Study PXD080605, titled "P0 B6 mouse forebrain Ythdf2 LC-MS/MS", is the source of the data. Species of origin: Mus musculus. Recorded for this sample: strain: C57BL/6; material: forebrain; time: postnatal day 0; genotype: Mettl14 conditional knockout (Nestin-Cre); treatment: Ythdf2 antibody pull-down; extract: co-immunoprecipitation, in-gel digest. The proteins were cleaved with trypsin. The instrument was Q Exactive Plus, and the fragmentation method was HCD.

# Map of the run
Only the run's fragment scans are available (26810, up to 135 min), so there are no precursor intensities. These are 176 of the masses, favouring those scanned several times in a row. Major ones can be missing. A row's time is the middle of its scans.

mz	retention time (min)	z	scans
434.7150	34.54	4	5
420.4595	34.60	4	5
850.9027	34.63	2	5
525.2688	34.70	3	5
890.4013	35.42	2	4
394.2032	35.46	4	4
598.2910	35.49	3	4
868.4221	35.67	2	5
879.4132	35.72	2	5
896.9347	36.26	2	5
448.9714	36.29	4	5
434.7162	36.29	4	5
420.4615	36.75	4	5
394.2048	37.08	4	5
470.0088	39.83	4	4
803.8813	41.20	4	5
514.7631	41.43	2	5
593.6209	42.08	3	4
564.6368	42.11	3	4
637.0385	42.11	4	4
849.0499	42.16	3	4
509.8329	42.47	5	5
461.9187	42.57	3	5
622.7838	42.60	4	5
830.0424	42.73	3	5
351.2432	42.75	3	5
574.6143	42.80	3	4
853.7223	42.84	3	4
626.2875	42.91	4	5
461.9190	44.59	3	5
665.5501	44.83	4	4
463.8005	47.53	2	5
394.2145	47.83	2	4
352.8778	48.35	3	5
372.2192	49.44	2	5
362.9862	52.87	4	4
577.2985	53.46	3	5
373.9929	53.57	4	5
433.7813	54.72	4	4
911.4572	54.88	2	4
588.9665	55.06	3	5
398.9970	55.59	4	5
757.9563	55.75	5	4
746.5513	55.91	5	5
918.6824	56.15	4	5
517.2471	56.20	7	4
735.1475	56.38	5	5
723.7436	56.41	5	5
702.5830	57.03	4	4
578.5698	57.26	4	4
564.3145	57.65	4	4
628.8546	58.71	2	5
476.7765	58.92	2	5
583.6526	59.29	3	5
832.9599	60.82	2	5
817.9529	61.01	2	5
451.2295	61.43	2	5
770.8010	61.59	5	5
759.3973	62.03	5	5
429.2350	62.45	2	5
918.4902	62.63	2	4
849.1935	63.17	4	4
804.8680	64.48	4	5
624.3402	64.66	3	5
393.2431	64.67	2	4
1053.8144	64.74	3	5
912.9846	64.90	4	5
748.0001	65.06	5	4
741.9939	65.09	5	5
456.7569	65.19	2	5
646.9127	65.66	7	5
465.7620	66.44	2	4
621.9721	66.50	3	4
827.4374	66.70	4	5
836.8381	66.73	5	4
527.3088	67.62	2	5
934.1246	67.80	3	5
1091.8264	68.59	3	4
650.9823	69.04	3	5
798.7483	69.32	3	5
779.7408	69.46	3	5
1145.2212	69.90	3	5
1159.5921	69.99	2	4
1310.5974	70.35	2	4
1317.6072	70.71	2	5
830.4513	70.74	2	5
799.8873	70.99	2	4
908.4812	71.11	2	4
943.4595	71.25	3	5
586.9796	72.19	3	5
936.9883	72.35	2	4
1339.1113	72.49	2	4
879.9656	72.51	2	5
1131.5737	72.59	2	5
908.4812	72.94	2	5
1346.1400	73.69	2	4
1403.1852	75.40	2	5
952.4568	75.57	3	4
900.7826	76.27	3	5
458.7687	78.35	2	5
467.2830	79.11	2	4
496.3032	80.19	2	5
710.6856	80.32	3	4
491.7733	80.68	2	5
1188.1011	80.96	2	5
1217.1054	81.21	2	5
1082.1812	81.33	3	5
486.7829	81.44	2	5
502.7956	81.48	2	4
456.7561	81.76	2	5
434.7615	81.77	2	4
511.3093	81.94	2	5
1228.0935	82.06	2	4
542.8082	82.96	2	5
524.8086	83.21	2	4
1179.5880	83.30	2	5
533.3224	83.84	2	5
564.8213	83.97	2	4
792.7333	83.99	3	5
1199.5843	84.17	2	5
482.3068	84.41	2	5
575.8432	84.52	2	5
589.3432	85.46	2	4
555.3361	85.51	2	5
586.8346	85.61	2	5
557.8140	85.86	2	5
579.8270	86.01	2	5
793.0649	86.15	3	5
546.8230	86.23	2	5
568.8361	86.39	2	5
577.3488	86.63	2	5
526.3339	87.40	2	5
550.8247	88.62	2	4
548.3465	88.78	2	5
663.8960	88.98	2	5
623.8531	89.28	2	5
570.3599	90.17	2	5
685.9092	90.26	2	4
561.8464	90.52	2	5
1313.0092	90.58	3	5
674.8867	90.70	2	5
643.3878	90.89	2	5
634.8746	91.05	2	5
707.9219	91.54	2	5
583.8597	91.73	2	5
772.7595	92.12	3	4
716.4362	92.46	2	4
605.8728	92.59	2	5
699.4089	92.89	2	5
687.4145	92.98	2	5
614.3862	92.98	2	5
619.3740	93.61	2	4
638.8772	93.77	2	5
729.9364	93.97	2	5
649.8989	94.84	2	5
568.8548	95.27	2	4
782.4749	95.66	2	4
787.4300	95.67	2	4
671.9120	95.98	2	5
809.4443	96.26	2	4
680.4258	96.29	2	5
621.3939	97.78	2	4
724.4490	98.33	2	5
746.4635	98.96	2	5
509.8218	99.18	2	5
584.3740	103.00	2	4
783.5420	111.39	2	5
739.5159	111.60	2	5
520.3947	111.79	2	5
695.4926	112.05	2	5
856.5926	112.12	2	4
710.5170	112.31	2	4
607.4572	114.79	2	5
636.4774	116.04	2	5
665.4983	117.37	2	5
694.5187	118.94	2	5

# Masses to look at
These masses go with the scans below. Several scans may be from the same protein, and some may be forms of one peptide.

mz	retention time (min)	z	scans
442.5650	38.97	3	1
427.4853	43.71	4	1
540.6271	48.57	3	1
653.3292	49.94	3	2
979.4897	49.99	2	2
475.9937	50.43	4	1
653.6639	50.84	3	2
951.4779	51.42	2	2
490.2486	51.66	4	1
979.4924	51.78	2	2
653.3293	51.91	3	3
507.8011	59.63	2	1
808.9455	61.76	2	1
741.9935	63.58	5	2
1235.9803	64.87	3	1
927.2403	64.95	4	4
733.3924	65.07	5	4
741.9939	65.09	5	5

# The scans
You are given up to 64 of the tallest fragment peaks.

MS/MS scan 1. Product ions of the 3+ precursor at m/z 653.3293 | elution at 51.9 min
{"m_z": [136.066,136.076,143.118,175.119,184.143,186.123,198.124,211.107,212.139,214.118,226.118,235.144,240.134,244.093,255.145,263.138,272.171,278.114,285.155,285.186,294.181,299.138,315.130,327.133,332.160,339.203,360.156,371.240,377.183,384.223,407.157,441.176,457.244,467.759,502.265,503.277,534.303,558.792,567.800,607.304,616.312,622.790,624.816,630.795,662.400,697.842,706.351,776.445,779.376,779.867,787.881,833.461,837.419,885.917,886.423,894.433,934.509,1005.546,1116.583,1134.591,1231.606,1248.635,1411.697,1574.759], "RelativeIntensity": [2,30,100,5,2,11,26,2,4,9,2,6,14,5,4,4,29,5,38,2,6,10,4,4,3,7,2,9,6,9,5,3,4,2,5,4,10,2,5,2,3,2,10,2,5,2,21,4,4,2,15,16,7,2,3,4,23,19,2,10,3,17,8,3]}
ID: [Carbamidomethyl]-INVYYNEATGNKYVPR
Estimated probability: 85%
From: Tubulin beta-2B chain (Tubb2b, Q9CWF2)
Ion assignments:
  143.118 a1
  285.155 b2
  136.076 Imm-Y
  272.171 y2
  934.509 y8
  706.351 y12^2
  1005.546 y9
  1248.635 y11
  833.461 y7
  787.881 y13^2
  186.123 y3^2
  534.303 y4
  1134.591 y10
  624.816 y11^2
  299.138 internal YY-28
  214.118 internal NV
  371.240 y3
  384.223 b3
  1411.697 y12
  837.419 y14^2
  235.144 internal VY-28
  377.183 internal NVY
  278.114 internal YN
  244.093 internal NE
  175.119 y1
  567.800 y10^2
  662.400 y5
  407.157 internal YNE
  263.138 internal VY
  315.130 internal NEA
  894.433 y15^2
  503.277 y9^2
  779.376 y13-17^2
  327.133 internal YY
  776.445 y6
  255.145 y2-17
  1231.606 y11-17
  1574.759 y13
  616.312 y11-17^2
  886.423 y15-17^2 M+1
  441.176 internal YYN
  1116.583 y10-18
  697.842 y12-17^2
  885.917 y15-17^2
  467.759 y8^2
  558.792 y10-18^2

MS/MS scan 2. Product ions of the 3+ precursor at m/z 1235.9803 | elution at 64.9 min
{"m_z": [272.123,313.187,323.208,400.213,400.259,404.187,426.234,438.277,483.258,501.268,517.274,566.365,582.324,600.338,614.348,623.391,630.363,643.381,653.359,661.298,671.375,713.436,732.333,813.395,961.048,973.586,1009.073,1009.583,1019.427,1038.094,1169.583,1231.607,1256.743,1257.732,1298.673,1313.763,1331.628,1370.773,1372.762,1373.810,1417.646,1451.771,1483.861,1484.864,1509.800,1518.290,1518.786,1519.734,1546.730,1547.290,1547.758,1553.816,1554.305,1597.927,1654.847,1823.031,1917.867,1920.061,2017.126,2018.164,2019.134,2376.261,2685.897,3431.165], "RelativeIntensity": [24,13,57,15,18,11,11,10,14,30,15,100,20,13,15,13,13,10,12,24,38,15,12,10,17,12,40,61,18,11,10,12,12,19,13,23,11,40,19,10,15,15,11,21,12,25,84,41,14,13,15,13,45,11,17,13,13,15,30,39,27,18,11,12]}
ID: [Carbamidomethyl]-VDKTVAPSTC[Carbamidomethyl]SKPTC[Carbamidomethyl]PPPELLGGPSVFIFPPKPK
Estimated probability: 35%
Ion assignments:
  566.365 y5
  1518.786 y28^2 M+1
  1009.583 y19^2 M+1
  323.208 internal PPK
  1554.305 y29^2 M+1
  1009.073 y19^2
  1370.773 y13
  671.375 b6
  2017.126 y19
  501.268 b4
  1518.290 y28^2
  661.298 internal PSTC[Carbamidomethyl]SK
  272.123 b2
  1313.763 y12
  582.324 b5-18
  400.213 b3
  713.436 y6
  483.258 b4-18
  313.187 internal SKP
  600.338 b5
  1823.031 y17
  1553.816 y29^2
  1256.743 y11
  1509.800 y28-17^2
  653.359 b6-18
  973.586 y8
  1483.861 y14
  643.381 a6

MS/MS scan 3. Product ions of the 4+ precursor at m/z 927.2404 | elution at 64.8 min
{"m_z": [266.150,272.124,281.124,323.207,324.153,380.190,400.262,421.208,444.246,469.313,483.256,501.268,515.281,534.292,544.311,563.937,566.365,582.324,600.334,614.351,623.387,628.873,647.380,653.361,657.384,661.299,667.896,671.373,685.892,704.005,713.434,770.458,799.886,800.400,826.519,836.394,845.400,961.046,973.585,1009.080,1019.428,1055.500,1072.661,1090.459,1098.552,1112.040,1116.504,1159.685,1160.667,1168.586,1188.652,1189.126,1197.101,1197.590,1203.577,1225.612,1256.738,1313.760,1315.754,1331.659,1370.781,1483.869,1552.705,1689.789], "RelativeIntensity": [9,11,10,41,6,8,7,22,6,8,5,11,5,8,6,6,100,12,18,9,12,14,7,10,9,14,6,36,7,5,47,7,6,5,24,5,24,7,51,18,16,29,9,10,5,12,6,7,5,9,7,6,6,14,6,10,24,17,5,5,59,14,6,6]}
ID: [Carbamidomethyl]-VDKTVAPSTC[Carbamidomethyl]SKPTC[Carbamidomethyl]PPPELLGGPSVFIFPPKPK
Estimated probability: 40%
Not ruled out: VD[Carbamidomethyl]KTVAPSTC[Carbamidomethyl]SKPTC[Carbamidomethyl]PPPELLGGPSVFIFPPKPK, probability 25%
Ion assignments, taking the likeliest candidate:
  566.365 y5
  1370.781 y13
  973.585 y8
  713.434 y6
  323.207 internal PPK
  671.373 b6
  1055.500 b19^2
  1256.738 y11
  826.519 y7
  845.400 b15^2
  421.208 internal PPPE
  1009.080 y19^2
  600.334 b5
  1313.760 y12
  628.873 y11^2
  661.299 internal PSTC[Carbamidomethyl]SK
  1483.869 y14
  582.324 b5-18
  1112.040 b20^2
  272.124 b2
  501.268 b4
  653.361 b6-18
  1225.612 b23^2
  1168.586 b21^2
  657.384 y12^2
  1072.661 y9
  534.292 internal PPPEL
  469.313 y4
  647.380 internal PPPELL
  1159.685 y10
  685.892 y13^2
  324.153 internal PPE
  1197.101 b22^2
  1203.577 b11
  563.937 b15^3
  444.246 internal DKTV
  544.311 internal PSVFI
  1689.789 b15
  1331.659 b12
  704.005 b19^3
  836.394 b15-18^2
  483.256 b4-18

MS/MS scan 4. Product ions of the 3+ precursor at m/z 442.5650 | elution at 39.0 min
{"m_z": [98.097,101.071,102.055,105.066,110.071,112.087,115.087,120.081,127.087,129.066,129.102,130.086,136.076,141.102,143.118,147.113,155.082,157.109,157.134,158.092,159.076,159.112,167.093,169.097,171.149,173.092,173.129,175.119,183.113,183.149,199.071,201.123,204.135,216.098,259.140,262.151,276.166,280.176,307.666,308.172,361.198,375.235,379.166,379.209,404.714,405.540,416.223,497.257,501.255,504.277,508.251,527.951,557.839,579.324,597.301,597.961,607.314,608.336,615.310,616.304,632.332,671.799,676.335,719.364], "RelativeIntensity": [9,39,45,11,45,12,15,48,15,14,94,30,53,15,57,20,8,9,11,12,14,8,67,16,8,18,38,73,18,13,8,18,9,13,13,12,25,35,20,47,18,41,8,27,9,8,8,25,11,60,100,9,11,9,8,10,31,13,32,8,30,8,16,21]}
ID: H[Carbamidomethyl]IAEVSQEVTR
Estimated probability: 50%
Not ruled out: [Carbamidomethyl]-HIAEVSQEVTR, probability 20%
From: Syntaxin-binding protein 1 (Stxbp1, O08599), if the peptide is right
Ion assignments, taking the likeliest candidate:
  508.251 b4
  175.119 y1
  167.093 a1
  504.277 y4
  308.172 b2
  102.055 Imm-E
  110.071 Imm-H
  375.235 y3
  101.071 Imm-Q
  173.129 internal VT-28
  280.176 a2
  615.310 y5-17
  607.314 b5
  632.332 y5
  379.209 b3
  276.166 y2
  719.364 y6
  307.666 y5-18^2
  183.113 internal VT-18
  361.198 b3-18
  201.123 internal VT
  676.335 b6-18
  216.098 internal SQ
  259.140 y2-17
  112.087 Imm-R-17
  158.092 y1-17
  579.324 a5
  157.109 y1-18

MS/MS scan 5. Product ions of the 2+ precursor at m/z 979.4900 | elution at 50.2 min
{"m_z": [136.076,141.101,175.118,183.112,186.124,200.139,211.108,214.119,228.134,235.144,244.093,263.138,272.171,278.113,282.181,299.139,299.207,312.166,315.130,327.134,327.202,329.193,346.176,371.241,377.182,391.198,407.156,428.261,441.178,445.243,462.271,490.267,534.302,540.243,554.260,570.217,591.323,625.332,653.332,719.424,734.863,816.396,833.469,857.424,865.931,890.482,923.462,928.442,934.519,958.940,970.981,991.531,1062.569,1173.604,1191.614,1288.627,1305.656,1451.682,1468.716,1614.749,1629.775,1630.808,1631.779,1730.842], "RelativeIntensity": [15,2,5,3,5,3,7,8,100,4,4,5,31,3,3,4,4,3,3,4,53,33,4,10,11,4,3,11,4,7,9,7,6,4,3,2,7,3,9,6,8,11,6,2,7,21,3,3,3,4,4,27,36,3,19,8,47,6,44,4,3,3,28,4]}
ID: INVYYNEATGNK[Carbamidomethyl]YVPR
Estimated probability: 30%
From: Tubulin beta-2B chain (Tubb2b, Q9CWF2), if the peptide is right
Ion assignments:
  228.134 b2
  327.202 b3
  1305.656 y11
  1468.716 y12
  1062.569 y9
  272.171 y2
  1631.779 y13
  991.531 y8
  890.482 y7
  1191.614 y10
  136.076 Imm-Y
  816.396 y13^2
  377.182 internal NVY
  371.241 y3
  462.271 a4
  653.332 b5
  1288.627 y11-17
  214.119 internal NV
  734.863 y12^2
  490.267 b4
  865.931 y14^2
  211.108 b2-17
  719.424 y5
  534.302 y4
  1451.682 y12-17
  833.469 y6
  186.124 internal NV-28
  175.118 y1
  263.138 internal VY
  1614.749 y13-17
  327.134 internal YY
  1730.842 y14
  970.981 precursor-17^2
  235.144 internal VY-28
  299.139 internal YY-28
  244.093 internal NE
  441.178 internal YYN
  540.243 internal NVYY
  299.207 a3
  407.156 internal YNE
  1173.604 y10-18
  625.332 a5
  200.139 a2
  315.130 internal NEA
  278.113 internal YN
  857.424 y14-17^2
  570.217 internal YYNE

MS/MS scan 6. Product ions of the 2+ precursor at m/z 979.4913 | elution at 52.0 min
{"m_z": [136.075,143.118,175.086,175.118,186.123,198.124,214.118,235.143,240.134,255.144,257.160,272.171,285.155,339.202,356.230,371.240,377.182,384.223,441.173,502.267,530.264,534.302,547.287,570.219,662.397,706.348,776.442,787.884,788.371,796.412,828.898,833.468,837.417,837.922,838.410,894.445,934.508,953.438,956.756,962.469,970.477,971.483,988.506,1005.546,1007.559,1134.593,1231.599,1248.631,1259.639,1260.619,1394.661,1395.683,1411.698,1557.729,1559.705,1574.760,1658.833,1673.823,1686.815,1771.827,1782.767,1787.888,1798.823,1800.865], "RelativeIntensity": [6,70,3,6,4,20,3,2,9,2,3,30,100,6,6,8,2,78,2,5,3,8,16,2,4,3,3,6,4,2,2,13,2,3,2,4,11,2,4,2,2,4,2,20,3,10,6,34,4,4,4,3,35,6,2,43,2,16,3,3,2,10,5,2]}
The same neutral mass as scan 1, in a different charge state and at about the same time. The peaks in common include that scan's y10, y11, y12, y12^2, y13, y13^2, y14^2 and y15^2.
ID: [Carbamidomethyl]-INVYYNEATGNKYVPR
Estimated probability: 85%
From: Tubulin beta-2B chain (Tubb2b, Q9CWF2)
Ion assignments:
  285.155 b2
  384.223 b3
  143.118 a1
  1574.760 y13
  1411.698 y12
  1248.631 y11
  272.171 y2
  1005.546 y9
  1673.823 y14
  547.287 b4
  833.468 y7
  934.508 y8
  1134.593 y10
  534.302 y4
  371.240 y3
  1557.729 y13-17
  175.118 y1
  1231.599 y11-17
  356.230 a3
  787.884 y13^2
  136.075 Imm-Y
  1394.661 y12-17
  662.397 y5
  186.123 internal NV-28
  894.445 y15^2
  214.118 internal NV
  706.348 y12^2
  530.264 b4-17
  776.442 y6
  257.160 a2
  837.922 y14^2 M+1
  1686.815 b14
  255.144 y2-17
  837.417 y14^2
  441.173 internal YYN
  377.182 internal NVY
  953.438 b7
  570.219 internal YYNE
  970.477 precursor-18^2
  828.898 y14-17^2

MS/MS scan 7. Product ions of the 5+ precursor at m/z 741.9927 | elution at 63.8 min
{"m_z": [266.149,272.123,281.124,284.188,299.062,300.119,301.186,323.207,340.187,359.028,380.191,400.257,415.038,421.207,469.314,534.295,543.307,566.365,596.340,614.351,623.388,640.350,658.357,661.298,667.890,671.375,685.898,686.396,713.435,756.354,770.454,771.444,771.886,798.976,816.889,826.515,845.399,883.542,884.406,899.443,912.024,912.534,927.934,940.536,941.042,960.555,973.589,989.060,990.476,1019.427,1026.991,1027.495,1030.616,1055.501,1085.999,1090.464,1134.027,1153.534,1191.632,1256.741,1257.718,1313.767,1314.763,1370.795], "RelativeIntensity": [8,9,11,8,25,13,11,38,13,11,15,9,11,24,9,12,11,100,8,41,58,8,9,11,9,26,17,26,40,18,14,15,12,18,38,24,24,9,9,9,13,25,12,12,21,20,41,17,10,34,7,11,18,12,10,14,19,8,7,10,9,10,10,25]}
ID: VDKTVAPSTC[Carbamidomethyl]SKPTC[Carbamidomethyl]PPPE[Carbamidomethyl]LLGGPSVFIFPPKPK
Estimated probability: 25%
Not ruled out: VDKTVAPSTC[Carbamidomethyl]SK[Carbamidomethyl]PTC[Carbamidomethyl]PPPELLGGPSVFIFPPKPK, probability 5%
Ion assignments, taking the likeliest candidate:
  566.365 y5
  973.589 y8
  614.351 b6
  713.435 y6
  323.207 internal PPK
  816.889 b15^2
  686.396 y13^2 M+1
  1370.795 y13
  826.515 y7
  941.042 y17^2 M+1
  798.976 y15^2
  685.898 y13^2
  989.060 y18^2
  940.536 y17^2
  1055.501 b19^2
  543.307 b5
  661.298 internal PSTC[Carbamidomethyl]SK
  1314.763 y12 M+1
  1256.741 y11
  1313.767 y12
  469.314 y4
  400.257 internal KTVA
  596.340 b6-18

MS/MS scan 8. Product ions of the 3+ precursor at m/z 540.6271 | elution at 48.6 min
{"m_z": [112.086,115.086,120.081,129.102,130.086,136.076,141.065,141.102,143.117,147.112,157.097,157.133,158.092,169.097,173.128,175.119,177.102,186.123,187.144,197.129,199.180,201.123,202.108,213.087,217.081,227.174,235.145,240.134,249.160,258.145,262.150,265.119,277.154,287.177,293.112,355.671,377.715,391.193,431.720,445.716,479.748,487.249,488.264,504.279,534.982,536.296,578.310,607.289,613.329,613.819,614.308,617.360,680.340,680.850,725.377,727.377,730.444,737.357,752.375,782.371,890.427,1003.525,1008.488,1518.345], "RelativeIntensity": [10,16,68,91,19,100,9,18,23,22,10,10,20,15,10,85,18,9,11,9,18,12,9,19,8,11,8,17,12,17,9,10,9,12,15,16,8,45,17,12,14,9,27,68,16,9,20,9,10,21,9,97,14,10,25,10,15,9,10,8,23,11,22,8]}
ID: KEKEPDYILLSER
Estimated probability: 99%
From: Double-stranded RNA-binding protein Staufen homolog 2 (Stau2, Q8CJ67)
Ion assignments:
  136.076 Imm-Y
  617.360 y5
  175.119 y1
  504.279 y4
  391.193 y3
  890.427 b7
  158.092 y1-17
  213.087 internal PD
  199.180 internal IL-28
  258.145 b2
  240.134 b2-18
  355.671 b6-17^2
  730.444 y6
  445.716 b7^2
  201.123 internal LS
  249.160 internal YI-28
  1003.525 b8
  227.174 internal IL
  173.128 internal LS-28
  112.086 Imm-R-17
  487.249 y4-17
  277.154 internal YI
  217.081 internal SE

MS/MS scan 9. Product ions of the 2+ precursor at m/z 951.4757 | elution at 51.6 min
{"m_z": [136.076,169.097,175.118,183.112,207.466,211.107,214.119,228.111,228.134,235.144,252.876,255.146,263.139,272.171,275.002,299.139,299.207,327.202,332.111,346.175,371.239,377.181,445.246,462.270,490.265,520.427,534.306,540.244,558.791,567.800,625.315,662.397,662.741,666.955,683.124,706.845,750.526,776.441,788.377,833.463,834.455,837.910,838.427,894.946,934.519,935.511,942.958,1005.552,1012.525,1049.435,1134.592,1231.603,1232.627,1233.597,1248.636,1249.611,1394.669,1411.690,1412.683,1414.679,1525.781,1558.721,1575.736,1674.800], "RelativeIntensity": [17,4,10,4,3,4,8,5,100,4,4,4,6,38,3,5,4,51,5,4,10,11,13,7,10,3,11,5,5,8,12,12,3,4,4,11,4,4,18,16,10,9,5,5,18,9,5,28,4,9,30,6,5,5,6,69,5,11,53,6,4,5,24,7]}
Against scan 1, this peptide measures about 56.03 Da lighter. Recurring here: scan 1's y4, y5, y6, y7, y8, y9, y10 and y10^2.
ID: INVYYN[Deamidated]EATGNKYVPR
Estimated probability: 99%
From: Tubulin beta-2B chain (Tubb2b, Q9CWF2)
Ion assignments:
  228.134 b2
  1249.611 y11
  1412.683 y12
  327.202 b3
  272.171 y2
  1134.592 y10
  1005.552 y9
  1575.736 y13
  788.377 y13^2
  934.519 y8
  136.076 Imm-Y
  833.463 y7
  625.315 y11^2
  662.397 y5
  706.845 y12^2
  377.181 internal NVY
  534.306 y4
  371.239 y3
  490.265 b4
  175.118 y1
  837.910 y14^2
  214.119 internal NV
  567.800 y10^2
  1674.800 y14
  462.270 a4
  263.139 internal VY
  1231.603 y11-18
  894.946 y15^2
  540.244 internal NVYY
  942.958 precursor-17^2
  1558.721 y13-17
  558.791 y10-18^2
  1394.669 y12-18
  776.441 y6
  255.146 y2-17
  211.107 b2-17
  235.144 internal VY-28
  299.207 a3

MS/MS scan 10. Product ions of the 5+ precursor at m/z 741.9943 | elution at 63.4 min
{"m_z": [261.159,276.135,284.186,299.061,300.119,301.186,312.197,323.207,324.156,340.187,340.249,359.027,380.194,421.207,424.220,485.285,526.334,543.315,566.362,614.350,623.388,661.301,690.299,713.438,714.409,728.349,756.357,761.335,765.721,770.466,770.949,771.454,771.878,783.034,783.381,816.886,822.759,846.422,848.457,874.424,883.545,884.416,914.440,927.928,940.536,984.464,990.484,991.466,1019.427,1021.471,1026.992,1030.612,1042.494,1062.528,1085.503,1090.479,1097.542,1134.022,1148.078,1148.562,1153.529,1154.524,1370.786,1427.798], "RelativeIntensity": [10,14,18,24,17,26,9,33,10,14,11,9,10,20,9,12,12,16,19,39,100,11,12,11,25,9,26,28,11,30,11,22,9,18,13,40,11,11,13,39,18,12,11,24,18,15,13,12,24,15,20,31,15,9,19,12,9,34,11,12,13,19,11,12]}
ID: VDKTVAPSTC[Carbamidomethyl]SKPTC[Carbamidomethyl]PPPELLGGPSVFIFPPKPK[Carbamidomethyl]
Estimated probability: 25%
Not ruled out: VDKTVAPSTC[Carbamidomethyl]SKPTC[Carbamidomethyl]PPPELLGGPSVFIFPPK[Carbamidomethyl]PK, probability 10%
Ion assignments, taking the likeliest candidate:
  623.388 y5
  816.886 b15^2
  614.350 b6
  323.207 internal PPK
  1030.612 y8
  770.466 y6
  301.186 y2
  714.409 y13^2
  421.207 internal PPPE
  1026.992 b19^2
  883.545 y7
  940.536 y17^2
  543.315 b5
  1042.494 b10-17
  340.187 internal PEL
  1427.798 y13
  526.334 y4
  1370.786 y12
  661.301 internal PSTC[Carbamidomethyl]SK
  770.949 y14^2
  324.156 internal PPE
  728.349 b14-17^2
  312.197 y5^2

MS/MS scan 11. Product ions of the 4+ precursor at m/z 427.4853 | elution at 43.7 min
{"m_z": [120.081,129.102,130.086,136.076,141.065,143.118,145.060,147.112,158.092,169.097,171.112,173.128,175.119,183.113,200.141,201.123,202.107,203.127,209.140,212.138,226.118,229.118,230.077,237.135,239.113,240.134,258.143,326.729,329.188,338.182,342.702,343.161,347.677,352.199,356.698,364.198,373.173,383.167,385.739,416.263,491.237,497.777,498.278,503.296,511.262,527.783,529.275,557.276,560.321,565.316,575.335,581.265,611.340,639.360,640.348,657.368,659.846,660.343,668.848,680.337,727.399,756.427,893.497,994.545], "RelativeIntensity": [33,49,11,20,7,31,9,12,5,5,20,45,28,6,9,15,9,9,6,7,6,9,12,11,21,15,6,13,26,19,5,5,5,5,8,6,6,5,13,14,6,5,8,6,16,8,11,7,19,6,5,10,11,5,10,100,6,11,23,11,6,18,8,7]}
ID: IGSLDNITHVPGGGNKK
Estimated probability: 99%
From: Microtubule-associated protein tau (Mapt, P10637)
Ion assignments:
  657.368 y7
  129.102 y1-18
  143.118 a2
  329.188 y7^2
  668.848 y13^2
  171.112 b2
  560.321 y6
  338.182 internal THV
  756.427 y8
  511.262 internal PGGGNK
  240.134 b3-18
  147.112 y1
  130.086 y1-17
  660.343 y13-17^2
  611.340 y12^2
  640.348 y7-17
  893.497 y9
  994.545 y10
  659.846 b14^2
  373.173 internal GSLD
  503.296 y5
  258.143 b3
  343.161 internal LDN
  352.199 internal ITH
  497.777 y10^2
  383.167 internal PGGGN

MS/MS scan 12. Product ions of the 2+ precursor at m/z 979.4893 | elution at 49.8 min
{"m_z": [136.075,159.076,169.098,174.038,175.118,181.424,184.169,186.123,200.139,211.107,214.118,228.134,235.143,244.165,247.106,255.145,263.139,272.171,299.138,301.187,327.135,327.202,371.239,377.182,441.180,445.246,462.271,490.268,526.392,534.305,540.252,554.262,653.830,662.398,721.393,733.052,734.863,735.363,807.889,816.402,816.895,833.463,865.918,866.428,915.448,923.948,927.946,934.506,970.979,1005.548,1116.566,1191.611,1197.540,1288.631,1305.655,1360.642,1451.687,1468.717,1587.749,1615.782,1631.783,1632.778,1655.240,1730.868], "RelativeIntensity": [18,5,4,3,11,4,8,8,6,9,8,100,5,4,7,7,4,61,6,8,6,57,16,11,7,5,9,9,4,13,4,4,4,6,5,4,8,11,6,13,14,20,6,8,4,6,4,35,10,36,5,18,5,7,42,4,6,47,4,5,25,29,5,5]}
The same neutral mass as scan 1, in a different charge state, but 2 min earlier. A modification may sit on another residue here, which would move the fragments between the two sites. Recurring here: that scan's y1, y2, y3, y4, y5, y7, y8 and y9.
ID: INVYYNE[Carbamidomethyl]ATGNKYVPR
Estimated probability: 90%
From: Tubulin beta-2B chain (Tubb2b, Q9CWF2)
Ion assignments:
  228.134 b2
  272.171 y2
  327.202 b3
  1468.717 y12
  1305.655 y11
  1005.548 y9
  934.506 y8
  1632.778 y13 M+1
  1631.783 y13
  833.463 y7
  1191.611 y10
  136.075 Imm-Y
  371.239 y3
  534.305 y4
  816.402 y13^2
  175.118 y1
  735.363 y12^2 M+1
  377.182 internal NVY
  970.979 precursor-17^2
  211.107 b2-17
  490.268 b4
  462.271 a4
  214.118 internal NV
  186.123 internal NV-28
  866.428 y14^2 M+1
  734.863 y12^2
  1288.631 y11-17
  441.180 internal YYN
  255.145 y2-17
  662.398 y5
  299.138 internal YY-28
  865.918 y14^2
  200.139 a2
  807.889 y13-17^2
  327.135 internal YY
  1451.687 y12-17
  1730.868 y14
  235.143 internal VY-28
  159.076 internal TG
  1587.749 b13
  263.139 internal VY

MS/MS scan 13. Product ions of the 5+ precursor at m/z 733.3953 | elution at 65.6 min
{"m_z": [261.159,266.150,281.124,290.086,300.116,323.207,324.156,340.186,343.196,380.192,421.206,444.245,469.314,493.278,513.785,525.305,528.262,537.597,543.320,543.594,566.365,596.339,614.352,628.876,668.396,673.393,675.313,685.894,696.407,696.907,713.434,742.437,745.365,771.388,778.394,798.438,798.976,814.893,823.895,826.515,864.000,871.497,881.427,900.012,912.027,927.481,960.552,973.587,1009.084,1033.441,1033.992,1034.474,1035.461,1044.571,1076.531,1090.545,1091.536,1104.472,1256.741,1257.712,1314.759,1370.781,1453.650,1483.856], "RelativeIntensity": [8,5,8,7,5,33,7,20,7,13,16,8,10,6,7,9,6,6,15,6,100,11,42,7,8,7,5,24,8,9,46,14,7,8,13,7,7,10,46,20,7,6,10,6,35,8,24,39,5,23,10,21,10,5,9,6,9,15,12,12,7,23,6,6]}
ID: VDKTVAPSTC[Carbamidomethyl]SKPTC[Propionamide]PPPELLGGPSVFIFPPKPK
Estimated probability: 70%
Ion assignments:
  566.365 y5
  823.895 b15^2
  713.434 y6
  614.352 b6
  973.587 y8
  912.027 y17^2
  323.207 internal PPK
  960.552 y18^2
  685.894 y13^2
  1370.781 y13
  826.515 y7
  340.186 internal PEL
  421.206 internal PPPE
  543.320 b5
  742.437 y14^2
  1256.741 y11
  596.339 b6-18
  1033.992 b19^2
  469.314 y4
  814.893 b15-18^2
  525.305 b5-18
  261.159 internal FI
  444.245 b4
  696.407 y6-17
  324.156 internal PPE
  343.196 b3
  798.438 b8
  628.876 y11^2
  798.976 y15^2
  1483.856 y14
  1090.545 b20^2
  1009.084 y19^2

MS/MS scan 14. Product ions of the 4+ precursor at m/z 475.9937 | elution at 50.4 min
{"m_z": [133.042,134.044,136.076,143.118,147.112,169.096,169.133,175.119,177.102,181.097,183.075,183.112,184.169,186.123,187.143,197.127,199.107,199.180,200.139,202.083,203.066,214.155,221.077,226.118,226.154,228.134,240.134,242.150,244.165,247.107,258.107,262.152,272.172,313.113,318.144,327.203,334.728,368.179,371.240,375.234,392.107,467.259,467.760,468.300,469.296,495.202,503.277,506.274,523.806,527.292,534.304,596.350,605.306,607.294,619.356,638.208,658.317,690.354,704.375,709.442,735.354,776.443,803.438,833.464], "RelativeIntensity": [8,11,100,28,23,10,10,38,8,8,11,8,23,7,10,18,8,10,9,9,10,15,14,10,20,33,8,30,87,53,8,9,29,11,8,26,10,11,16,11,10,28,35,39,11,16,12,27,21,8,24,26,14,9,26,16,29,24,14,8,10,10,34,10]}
Against scan 12, the neutral mass is about 57.02 Da lighter. The peaks in common include scan 12's b2, b3, y1, y2, y3, y4 and y7.
ID: INVYYNEATGNKYVPR
Estimated probability: 99%
From: Tubulin beta-2B chain (Tubb2b, Q9CWF2)
Ion assignments:
  136.076 Imm-Y
  175.119 y1
  467.760 y8^2
  228.134 b2
  272.172 y2
  327.203 b3
  534.304 y4
  371.240 y3
  503.277 y9^2
  776.443 y6
  833.464 y7
  200.139 a2
  186.123 y3^2

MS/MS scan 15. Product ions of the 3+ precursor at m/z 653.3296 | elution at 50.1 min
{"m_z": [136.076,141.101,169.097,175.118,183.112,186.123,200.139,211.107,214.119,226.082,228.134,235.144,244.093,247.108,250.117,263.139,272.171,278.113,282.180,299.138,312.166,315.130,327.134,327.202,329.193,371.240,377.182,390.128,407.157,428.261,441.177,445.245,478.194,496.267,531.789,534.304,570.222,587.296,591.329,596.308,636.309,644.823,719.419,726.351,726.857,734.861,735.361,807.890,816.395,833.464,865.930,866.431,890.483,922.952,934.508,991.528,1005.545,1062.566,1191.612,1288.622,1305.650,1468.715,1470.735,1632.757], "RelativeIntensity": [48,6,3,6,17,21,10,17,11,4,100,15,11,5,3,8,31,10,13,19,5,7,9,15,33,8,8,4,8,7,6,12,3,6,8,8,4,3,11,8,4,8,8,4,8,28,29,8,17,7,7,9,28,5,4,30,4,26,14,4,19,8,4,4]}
The same precursor as scan 1, but 2 min earlier. A modification may sit on another residue here, which would move the fragments between the two sites. The peaks in common include scan 1's y1, y2, y3, y3^2 and y4.
ID: INVYYNEATGNK[Carbamidomethyl]YVPR
Estimated probability: 55%
From: Tubulin beta-2B chain (Tubb2b, Q9CWF2), if the peptide is right
Ion assignments:
  228.134 b2
  136.076 Imm-Y
  272.171 y2
  991.528 y8
  735.361 y12^2 M+1
  734.861 y12^2
  890.483 y7
  1062.566 y9
  186.123 y3^2
  299.138 internal YY-28
  1305.650 y11
  211.107 b2-17
  816.395 y13^2
  327.202 b3
  235.144 internal VY-28
  1191.612 y10
  214.119 internal NV
  244.093 internal NE
  200.139 a2
  278.113 internal YN
  327.134 internal YY
  866.431 y14^2 M+1
  644.823 y11-17^2
  531.789 y9^2
  263.139 internal VY
  807.890 y13-17^2
  534.304 y4
  407.157 internal YNE
  371.240 y3
  1468.715 y12
  719.419 y5
  377.182 internal NVY
  596.308 y10^2
  865.930 y14^2
  315.130 internal NEA
  833.464 y6
  175.118 y1
  496.267 y8^2
  441.177 internal YYN
  922.952 y15^2
  570.222 internal YYNE
  1288.622 y11-17
  226.082 internal NE-18
  726.351 y12-17^2
  636.309 b5-17
  587.296 y10-18^2
  250.117 internal YN-28
  478.194 internal YNEA

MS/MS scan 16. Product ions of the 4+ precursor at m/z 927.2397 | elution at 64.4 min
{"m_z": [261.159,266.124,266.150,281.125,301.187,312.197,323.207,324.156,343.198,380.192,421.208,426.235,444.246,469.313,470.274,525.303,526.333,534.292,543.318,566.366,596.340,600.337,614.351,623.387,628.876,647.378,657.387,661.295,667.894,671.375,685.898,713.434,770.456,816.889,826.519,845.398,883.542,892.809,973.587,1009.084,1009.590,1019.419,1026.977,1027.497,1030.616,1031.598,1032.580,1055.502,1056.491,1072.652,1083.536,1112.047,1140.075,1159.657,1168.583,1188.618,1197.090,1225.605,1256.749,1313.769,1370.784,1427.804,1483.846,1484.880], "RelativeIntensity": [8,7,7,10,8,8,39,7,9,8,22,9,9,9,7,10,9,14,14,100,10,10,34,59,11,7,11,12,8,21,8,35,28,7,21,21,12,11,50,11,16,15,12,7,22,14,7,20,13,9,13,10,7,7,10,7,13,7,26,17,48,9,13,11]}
ID: VDKTVAPSTC[Carbamidomethyl]SK[Carbamidomethyl]PTC[Carbamidomethyl]PPPELLGGPSVFIFPPKPK
Estimated probability: 30%
Not ruled out: VDKTVAPSTC[Carbamidomethyl]SKPTC[Carbamidomethyl]PPPE[Carbamidomethyl]LLGGPSVFIFPPKPK, probability 5%
Ion assignments, taking the likeliest candidate:
  566.366 y5
  973.587 y8
  1370.784 y13
  323.207 internal PPK
  713.434 y6
  614.351 b6
  1256.749 y11
  421.208 internal PPPE
  845.398 b15^2
  826.519 y7
  1055.502 b19^2
  1313.769 y12
  1009.590 y19^2 M+1
  543.318 b5
  534.292 internal PPPEL
  1483.846 y14
  1197.090 b22^2
  657.387 y12^2
  628.876 y11^2
  1009.084 y19^2
  1168.583 b21^2
  596.340 b6-18
  525.303 b5-18
  1112.047 b20^2
  1072.652 y9
  426.235 b4-18
  469.313 y4
  343.198 b3
  444.246 b4
  685.898 y13^2
  261.159 internal FI
  324.156 internal PPE
  647.378 internal PPPELL
  470.274 internal FPPK
  1225.605 b23^2

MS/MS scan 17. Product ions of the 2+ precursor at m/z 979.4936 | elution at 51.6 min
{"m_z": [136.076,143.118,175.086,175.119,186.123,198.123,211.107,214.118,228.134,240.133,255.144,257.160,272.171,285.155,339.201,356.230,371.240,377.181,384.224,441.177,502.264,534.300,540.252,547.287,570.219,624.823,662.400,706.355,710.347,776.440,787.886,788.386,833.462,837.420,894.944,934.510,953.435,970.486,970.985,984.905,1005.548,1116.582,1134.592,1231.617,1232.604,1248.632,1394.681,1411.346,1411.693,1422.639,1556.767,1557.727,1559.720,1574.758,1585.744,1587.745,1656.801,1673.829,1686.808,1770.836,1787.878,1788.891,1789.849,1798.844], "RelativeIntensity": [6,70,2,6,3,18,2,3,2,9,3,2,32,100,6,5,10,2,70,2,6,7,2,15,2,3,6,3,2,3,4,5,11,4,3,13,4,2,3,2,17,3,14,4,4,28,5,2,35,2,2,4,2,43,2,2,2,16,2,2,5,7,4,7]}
Same precursor as scan 6 and at about the same time. The peaks in common include scan 6's y10, y11, y12, y12^2, y13, y13^2, y14 and y14^2.
ID: [Carbamidomethyl]-INVYYNEATGNKYVPR
Estimated probability: 90%
From: Tubulin beta-2B chain (Tubb2b, Q9CWF2)
Ion assignments:
  285.155 b2
  143.118 a1
  384.224 b3
  1574.758 y13
  1411.693 y12
  272.171 y2
  1248.632 y11
  1005.548 y9
  1673.829 y14
  547.287 b4
  1134.592 y10
  934.510 y8
  833.462 y7
  371.240 y3
  534.300 y4
  1788.891 y15 M+1
  175.119 y1
  136.076 Imm-Y
  662.400 y5
  1787.878 y15
  788.386 y13^2 M+1
  1394.681 y12-17
  356.230 a3
  1557.727 y13-17
  953.435 b7
  787.886 y13^2
  837.420 y14^2
  1116.582 y10-18
  255.144 y2-17
  214.118 internal NV
  706.355 y12^2
  970.985 precursor-17^2
  624.823 y11^2
  186.123 internal NV-28
  776.440 y6
  257.160 a2
  1656.801 y14-17
  710.347 b5
  1587.745 b13
  1770.836 y15-17
  970.486 precursor-18^2
  377.181 internal NVY
  1686.808 b14
  570.219 internal YYNE
  441.177 internal YYN

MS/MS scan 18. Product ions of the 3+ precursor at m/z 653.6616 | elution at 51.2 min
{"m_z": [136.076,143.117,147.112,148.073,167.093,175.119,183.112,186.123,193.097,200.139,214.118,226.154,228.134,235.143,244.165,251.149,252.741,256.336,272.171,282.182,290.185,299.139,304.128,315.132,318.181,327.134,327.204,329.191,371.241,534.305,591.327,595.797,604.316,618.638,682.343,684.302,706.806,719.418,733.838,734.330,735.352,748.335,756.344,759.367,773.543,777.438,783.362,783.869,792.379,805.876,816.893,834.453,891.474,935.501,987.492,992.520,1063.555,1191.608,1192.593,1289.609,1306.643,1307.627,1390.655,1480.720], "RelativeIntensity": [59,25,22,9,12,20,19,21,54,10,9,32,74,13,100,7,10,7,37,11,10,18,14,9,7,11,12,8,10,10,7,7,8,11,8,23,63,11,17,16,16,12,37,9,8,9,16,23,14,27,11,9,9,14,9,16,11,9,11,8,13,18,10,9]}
Relative to scan 17, the neutral mass is about 0.99 Da heavier. The peaks in common include that scan's y1, y2, y3 and y4. Moved by the same mass: scan 17's y7 to 834.453 (y6 here).
ID: INVYYNEATGNK[Carboxymethyl]YVPR
Estimated probability: 75%
From: Tubulin beta-2B chain (Tubb2b, Q9CWF2), if the peptide is right
Ion assignments:
  228.134 b2
  136.076 Imm-Y
  272.171 y2
  186.123 y3^2
  175.119 y1
  992.520 y8
  735.352 y12^2
  1306.643 y11
  327.204 b3
  1192.593 y10
  1063.555 y9
  816.893 y13^2
  371.241 y3
  534.305 y4
  200.139 a2
  891.474 y7
  834.453 y6
  315.132 internal NEA
  1289.609 y11-17

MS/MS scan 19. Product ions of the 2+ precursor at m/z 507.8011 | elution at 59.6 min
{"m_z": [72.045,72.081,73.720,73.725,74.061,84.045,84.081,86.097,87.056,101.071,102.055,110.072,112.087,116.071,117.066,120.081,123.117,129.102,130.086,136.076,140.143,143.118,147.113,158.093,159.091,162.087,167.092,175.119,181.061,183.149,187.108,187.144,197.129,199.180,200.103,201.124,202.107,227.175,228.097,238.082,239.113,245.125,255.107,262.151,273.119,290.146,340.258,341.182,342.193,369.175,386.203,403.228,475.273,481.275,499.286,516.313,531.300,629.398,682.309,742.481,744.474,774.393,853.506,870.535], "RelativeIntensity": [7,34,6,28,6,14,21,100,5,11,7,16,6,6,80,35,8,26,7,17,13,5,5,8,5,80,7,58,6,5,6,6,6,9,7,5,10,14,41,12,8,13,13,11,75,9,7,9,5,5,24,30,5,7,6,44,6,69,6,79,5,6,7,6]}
ID: [Carbamidomethyl]-SQLLILDR
Estimated probability: 80%
From: Syntaxin-binding protein 1 (Stxbp1, O08599) (or a close relative), if the peptide is right
Ion assignments:
  86.097 Imm-L/I
  117.066 a1
  742.481 y6
  273.119 b2
  629.398 y5
  175.119 y1
  516.313 y4
  403.228 y3
  386.203 b3
  227.175 internal LL
  84.045 Imm-Q-17
  255.107 b2-18
  245.125 a2
  101.071 Imm-Q
  199.180 internal LL-28
  290.146 y2
  158.093 y1-17
  481.275 b4-18
  340.258 internal LLI
  853.506 y7-17
  112.087 Imm-R-17
  499.286 b4
  870.535 y7
  369.175 b3-17

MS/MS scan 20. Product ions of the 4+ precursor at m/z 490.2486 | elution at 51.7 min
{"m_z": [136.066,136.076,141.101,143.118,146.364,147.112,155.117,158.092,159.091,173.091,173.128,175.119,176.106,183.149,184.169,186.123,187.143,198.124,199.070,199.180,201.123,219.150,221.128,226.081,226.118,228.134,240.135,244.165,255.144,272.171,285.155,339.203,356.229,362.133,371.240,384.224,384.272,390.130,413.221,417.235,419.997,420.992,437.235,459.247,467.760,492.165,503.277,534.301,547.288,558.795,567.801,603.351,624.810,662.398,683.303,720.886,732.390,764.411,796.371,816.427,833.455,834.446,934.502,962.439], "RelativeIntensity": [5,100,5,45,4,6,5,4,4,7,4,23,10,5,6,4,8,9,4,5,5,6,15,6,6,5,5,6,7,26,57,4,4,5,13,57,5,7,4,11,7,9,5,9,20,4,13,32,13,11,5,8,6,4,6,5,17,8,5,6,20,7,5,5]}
Same neutral mass as scan 1, at another charge and at about the same time. Shared peaks include scan 1's y3^2, y4, y5, y7, y8, y8^2, y9^2 and y10^2.
ID: [Carbamidomethyl]-INVYYNEATGNKYVPR
Estimated probability: 75%
From: Tubulin beta-2B chain (Tubb2b, Q9CWF2), if the peptide is right
Ion assignments:
  136.076 Imm-Y
  285.155 b2
  384.224 b3
  143.118 a1
  534.301 y4
  272.171 y2
  175.119 y1
  467.760 y8^2
  833.455 y7
  371.240 y3
  503.277 y9^2
  547.288 b4
  417.235 y7^2
  558.795 y10-18^2
  459.247 y8-17^2
  255.144 y2-17
  173.091 internal AT
  816.427 y7-17
  934.502 y8
  567.801 y10^2
  662.398 y5
  158.092 y1-17
  356.229 a3
  186.123 y3^2

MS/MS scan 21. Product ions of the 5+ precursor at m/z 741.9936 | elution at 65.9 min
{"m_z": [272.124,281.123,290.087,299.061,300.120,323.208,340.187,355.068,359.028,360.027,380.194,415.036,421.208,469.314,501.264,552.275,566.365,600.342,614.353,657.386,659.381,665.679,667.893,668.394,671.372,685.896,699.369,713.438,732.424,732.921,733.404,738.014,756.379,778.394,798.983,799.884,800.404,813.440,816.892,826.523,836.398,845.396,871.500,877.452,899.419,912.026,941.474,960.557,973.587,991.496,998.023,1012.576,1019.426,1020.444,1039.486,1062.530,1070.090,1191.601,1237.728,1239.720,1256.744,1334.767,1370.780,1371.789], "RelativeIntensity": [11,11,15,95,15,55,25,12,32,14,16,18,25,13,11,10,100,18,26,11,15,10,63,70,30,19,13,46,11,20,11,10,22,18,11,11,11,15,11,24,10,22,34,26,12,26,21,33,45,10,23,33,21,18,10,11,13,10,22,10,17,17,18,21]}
ID: [Carbamidomethyl]-VDKTVAPSTC[Carbamidomethyl]SKPTC[Carbamidomethyl]PPPELLGGPSVFIFPPKPK
Estimated probability: 20%
Not ruled out: VD[Carbamidomethyl]KTVAPSTC[Carbamidomethyl]SKPTC[Carbamidomethyl]PPPELLGGPSVFIFPPKPK, probability 15%
Ion assignments, taking the likeliest candidate:
  566.365 y5
  323.208 internal PPK
  713.438 y6
  973.587 y8
  960.557 y18^2
  671.372 b6
  912.026 y17^2
  340.187 internal PEL
  421.208 internal PPPE
  826.523 y7
  756.379 b14-18^2
  845.396 b15^2
  1371.789 y13 M+1
  685.896 y13^2
  1370.780 y13
  600.342 b5
  1256.744 y11
  469.314 y4
  798.983 y15^2
  272.124 b2
  501.264 b4
  657.386 y12^2
  1239.720 y11-17
  836.398 b15-18^2

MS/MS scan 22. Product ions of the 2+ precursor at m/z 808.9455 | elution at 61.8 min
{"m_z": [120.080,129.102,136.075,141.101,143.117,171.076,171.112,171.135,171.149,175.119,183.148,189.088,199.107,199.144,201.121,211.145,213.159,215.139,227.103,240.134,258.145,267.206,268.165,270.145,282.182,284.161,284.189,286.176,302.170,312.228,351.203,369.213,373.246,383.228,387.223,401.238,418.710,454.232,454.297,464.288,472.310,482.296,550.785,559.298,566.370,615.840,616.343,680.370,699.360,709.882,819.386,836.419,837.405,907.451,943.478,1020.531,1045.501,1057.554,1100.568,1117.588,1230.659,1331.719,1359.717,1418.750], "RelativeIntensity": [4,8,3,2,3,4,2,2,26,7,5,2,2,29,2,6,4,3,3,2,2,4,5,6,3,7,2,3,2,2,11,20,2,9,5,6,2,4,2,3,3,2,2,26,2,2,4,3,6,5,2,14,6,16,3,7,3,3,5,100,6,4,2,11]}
ID: VSVTIPPGMTLLM[Oxidation]NK
Estimated probability: 15%
Not ruled out: VVSTIPPGM[Oxidation]TLLMNK, probability 15%; VSVTIPPGM[Oxidation]TLLMNK, probability 10%
Ion assignments, taking the likeliest candidate:
  1117.588 y10
  559.298 y10^2
  369.213 b4-18
  129.102 y1-18
  1020.531 y9
  211.145 internal IP
  1230.659 y11
  387.223 b4
  268.165 b3-18
  1100.568 y10-17
  1331.719 y12
  215.139 internal TI
  286.176 b3
  482.296 b5-18
  615.840 y11^2
  550.785 y10-17^2

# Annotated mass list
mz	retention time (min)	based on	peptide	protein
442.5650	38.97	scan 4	H[Carbamidomethyl]IAEVSQEVTR (uncertain)	Stxbp1, if the peptide is right
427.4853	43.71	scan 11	IGSLDNITHVPGGGNKK	Mapt
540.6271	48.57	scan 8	KEKEPDYILLSER	Stau2
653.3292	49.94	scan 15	INVYYNEATGNK[Carbamidomethyl]YVPR (uncertain)	Tubb2b, if the peptide is right
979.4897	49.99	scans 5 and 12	INVYYNE[Carbamidomethyl]ATGNKYVPR	Tubb2b
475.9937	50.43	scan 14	INVYYNEATGNKYVPR	Tubb2b
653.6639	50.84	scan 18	INVYYNEATGNK[Carboxymethyl]YVPR (uncertain)	Tubb2b, if the peptide is right
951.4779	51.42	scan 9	INVYYN[Deamidated]EATGNKYVPR	Tubb2b
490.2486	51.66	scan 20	[Carbamidomethyl]-INVYYNEATGNKYVPR (uncertain)	Tubb2b, if the peptide is right
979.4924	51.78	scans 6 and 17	[Carbamidomethyl]-INVYYNEATGNKYVPR	Tubb2b
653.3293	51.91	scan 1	[Carbamidomethyl]-INVYYNEATGNKYVPR	Tubb2b
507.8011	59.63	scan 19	[Carbamidomethyl]-SQLLILDR (uncertain)	Stxbp1 (or a close relative), if the peptide is right
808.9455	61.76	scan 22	VSVTIPPGMTLLM[Oxidation]NK (only a guess)	-
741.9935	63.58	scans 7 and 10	VDKTVAPSTC[Carbamidomethyl]SKPTC[Carbamidomethyl]PPPE[Carbamidomethyl]LLGGPSVFIFPPKPK (only a guess)	-
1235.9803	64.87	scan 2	[Carbamidomethyl]-VDKTVAPSTC[Carbamidomethyl]SKPTC[Carbamidomethyl]PPPELLGGPSVFIFPPKPK (only a guess)	-
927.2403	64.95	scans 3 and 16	[Carbamidomethyl]-VDKTVAPSTC[Carbamidomethyl]SKPTC[Carbamidomethyl]PPPELLGGPSVFIFPPKPK (only a guess)	-
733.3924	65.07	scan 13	VDKTVAPSTC[Carbamidomethyl]SKPTC[Propionamide]PPPELLGGPSVFIFPPKPK (uncertain)	-
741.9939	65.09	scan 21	[Carbamidomethyl]-VDKTVAPSTC[Carbamidomethyl]SKPTC[Carbamidomethyl]PPPELLGGPSVFIFPPKPK (only a guess)	-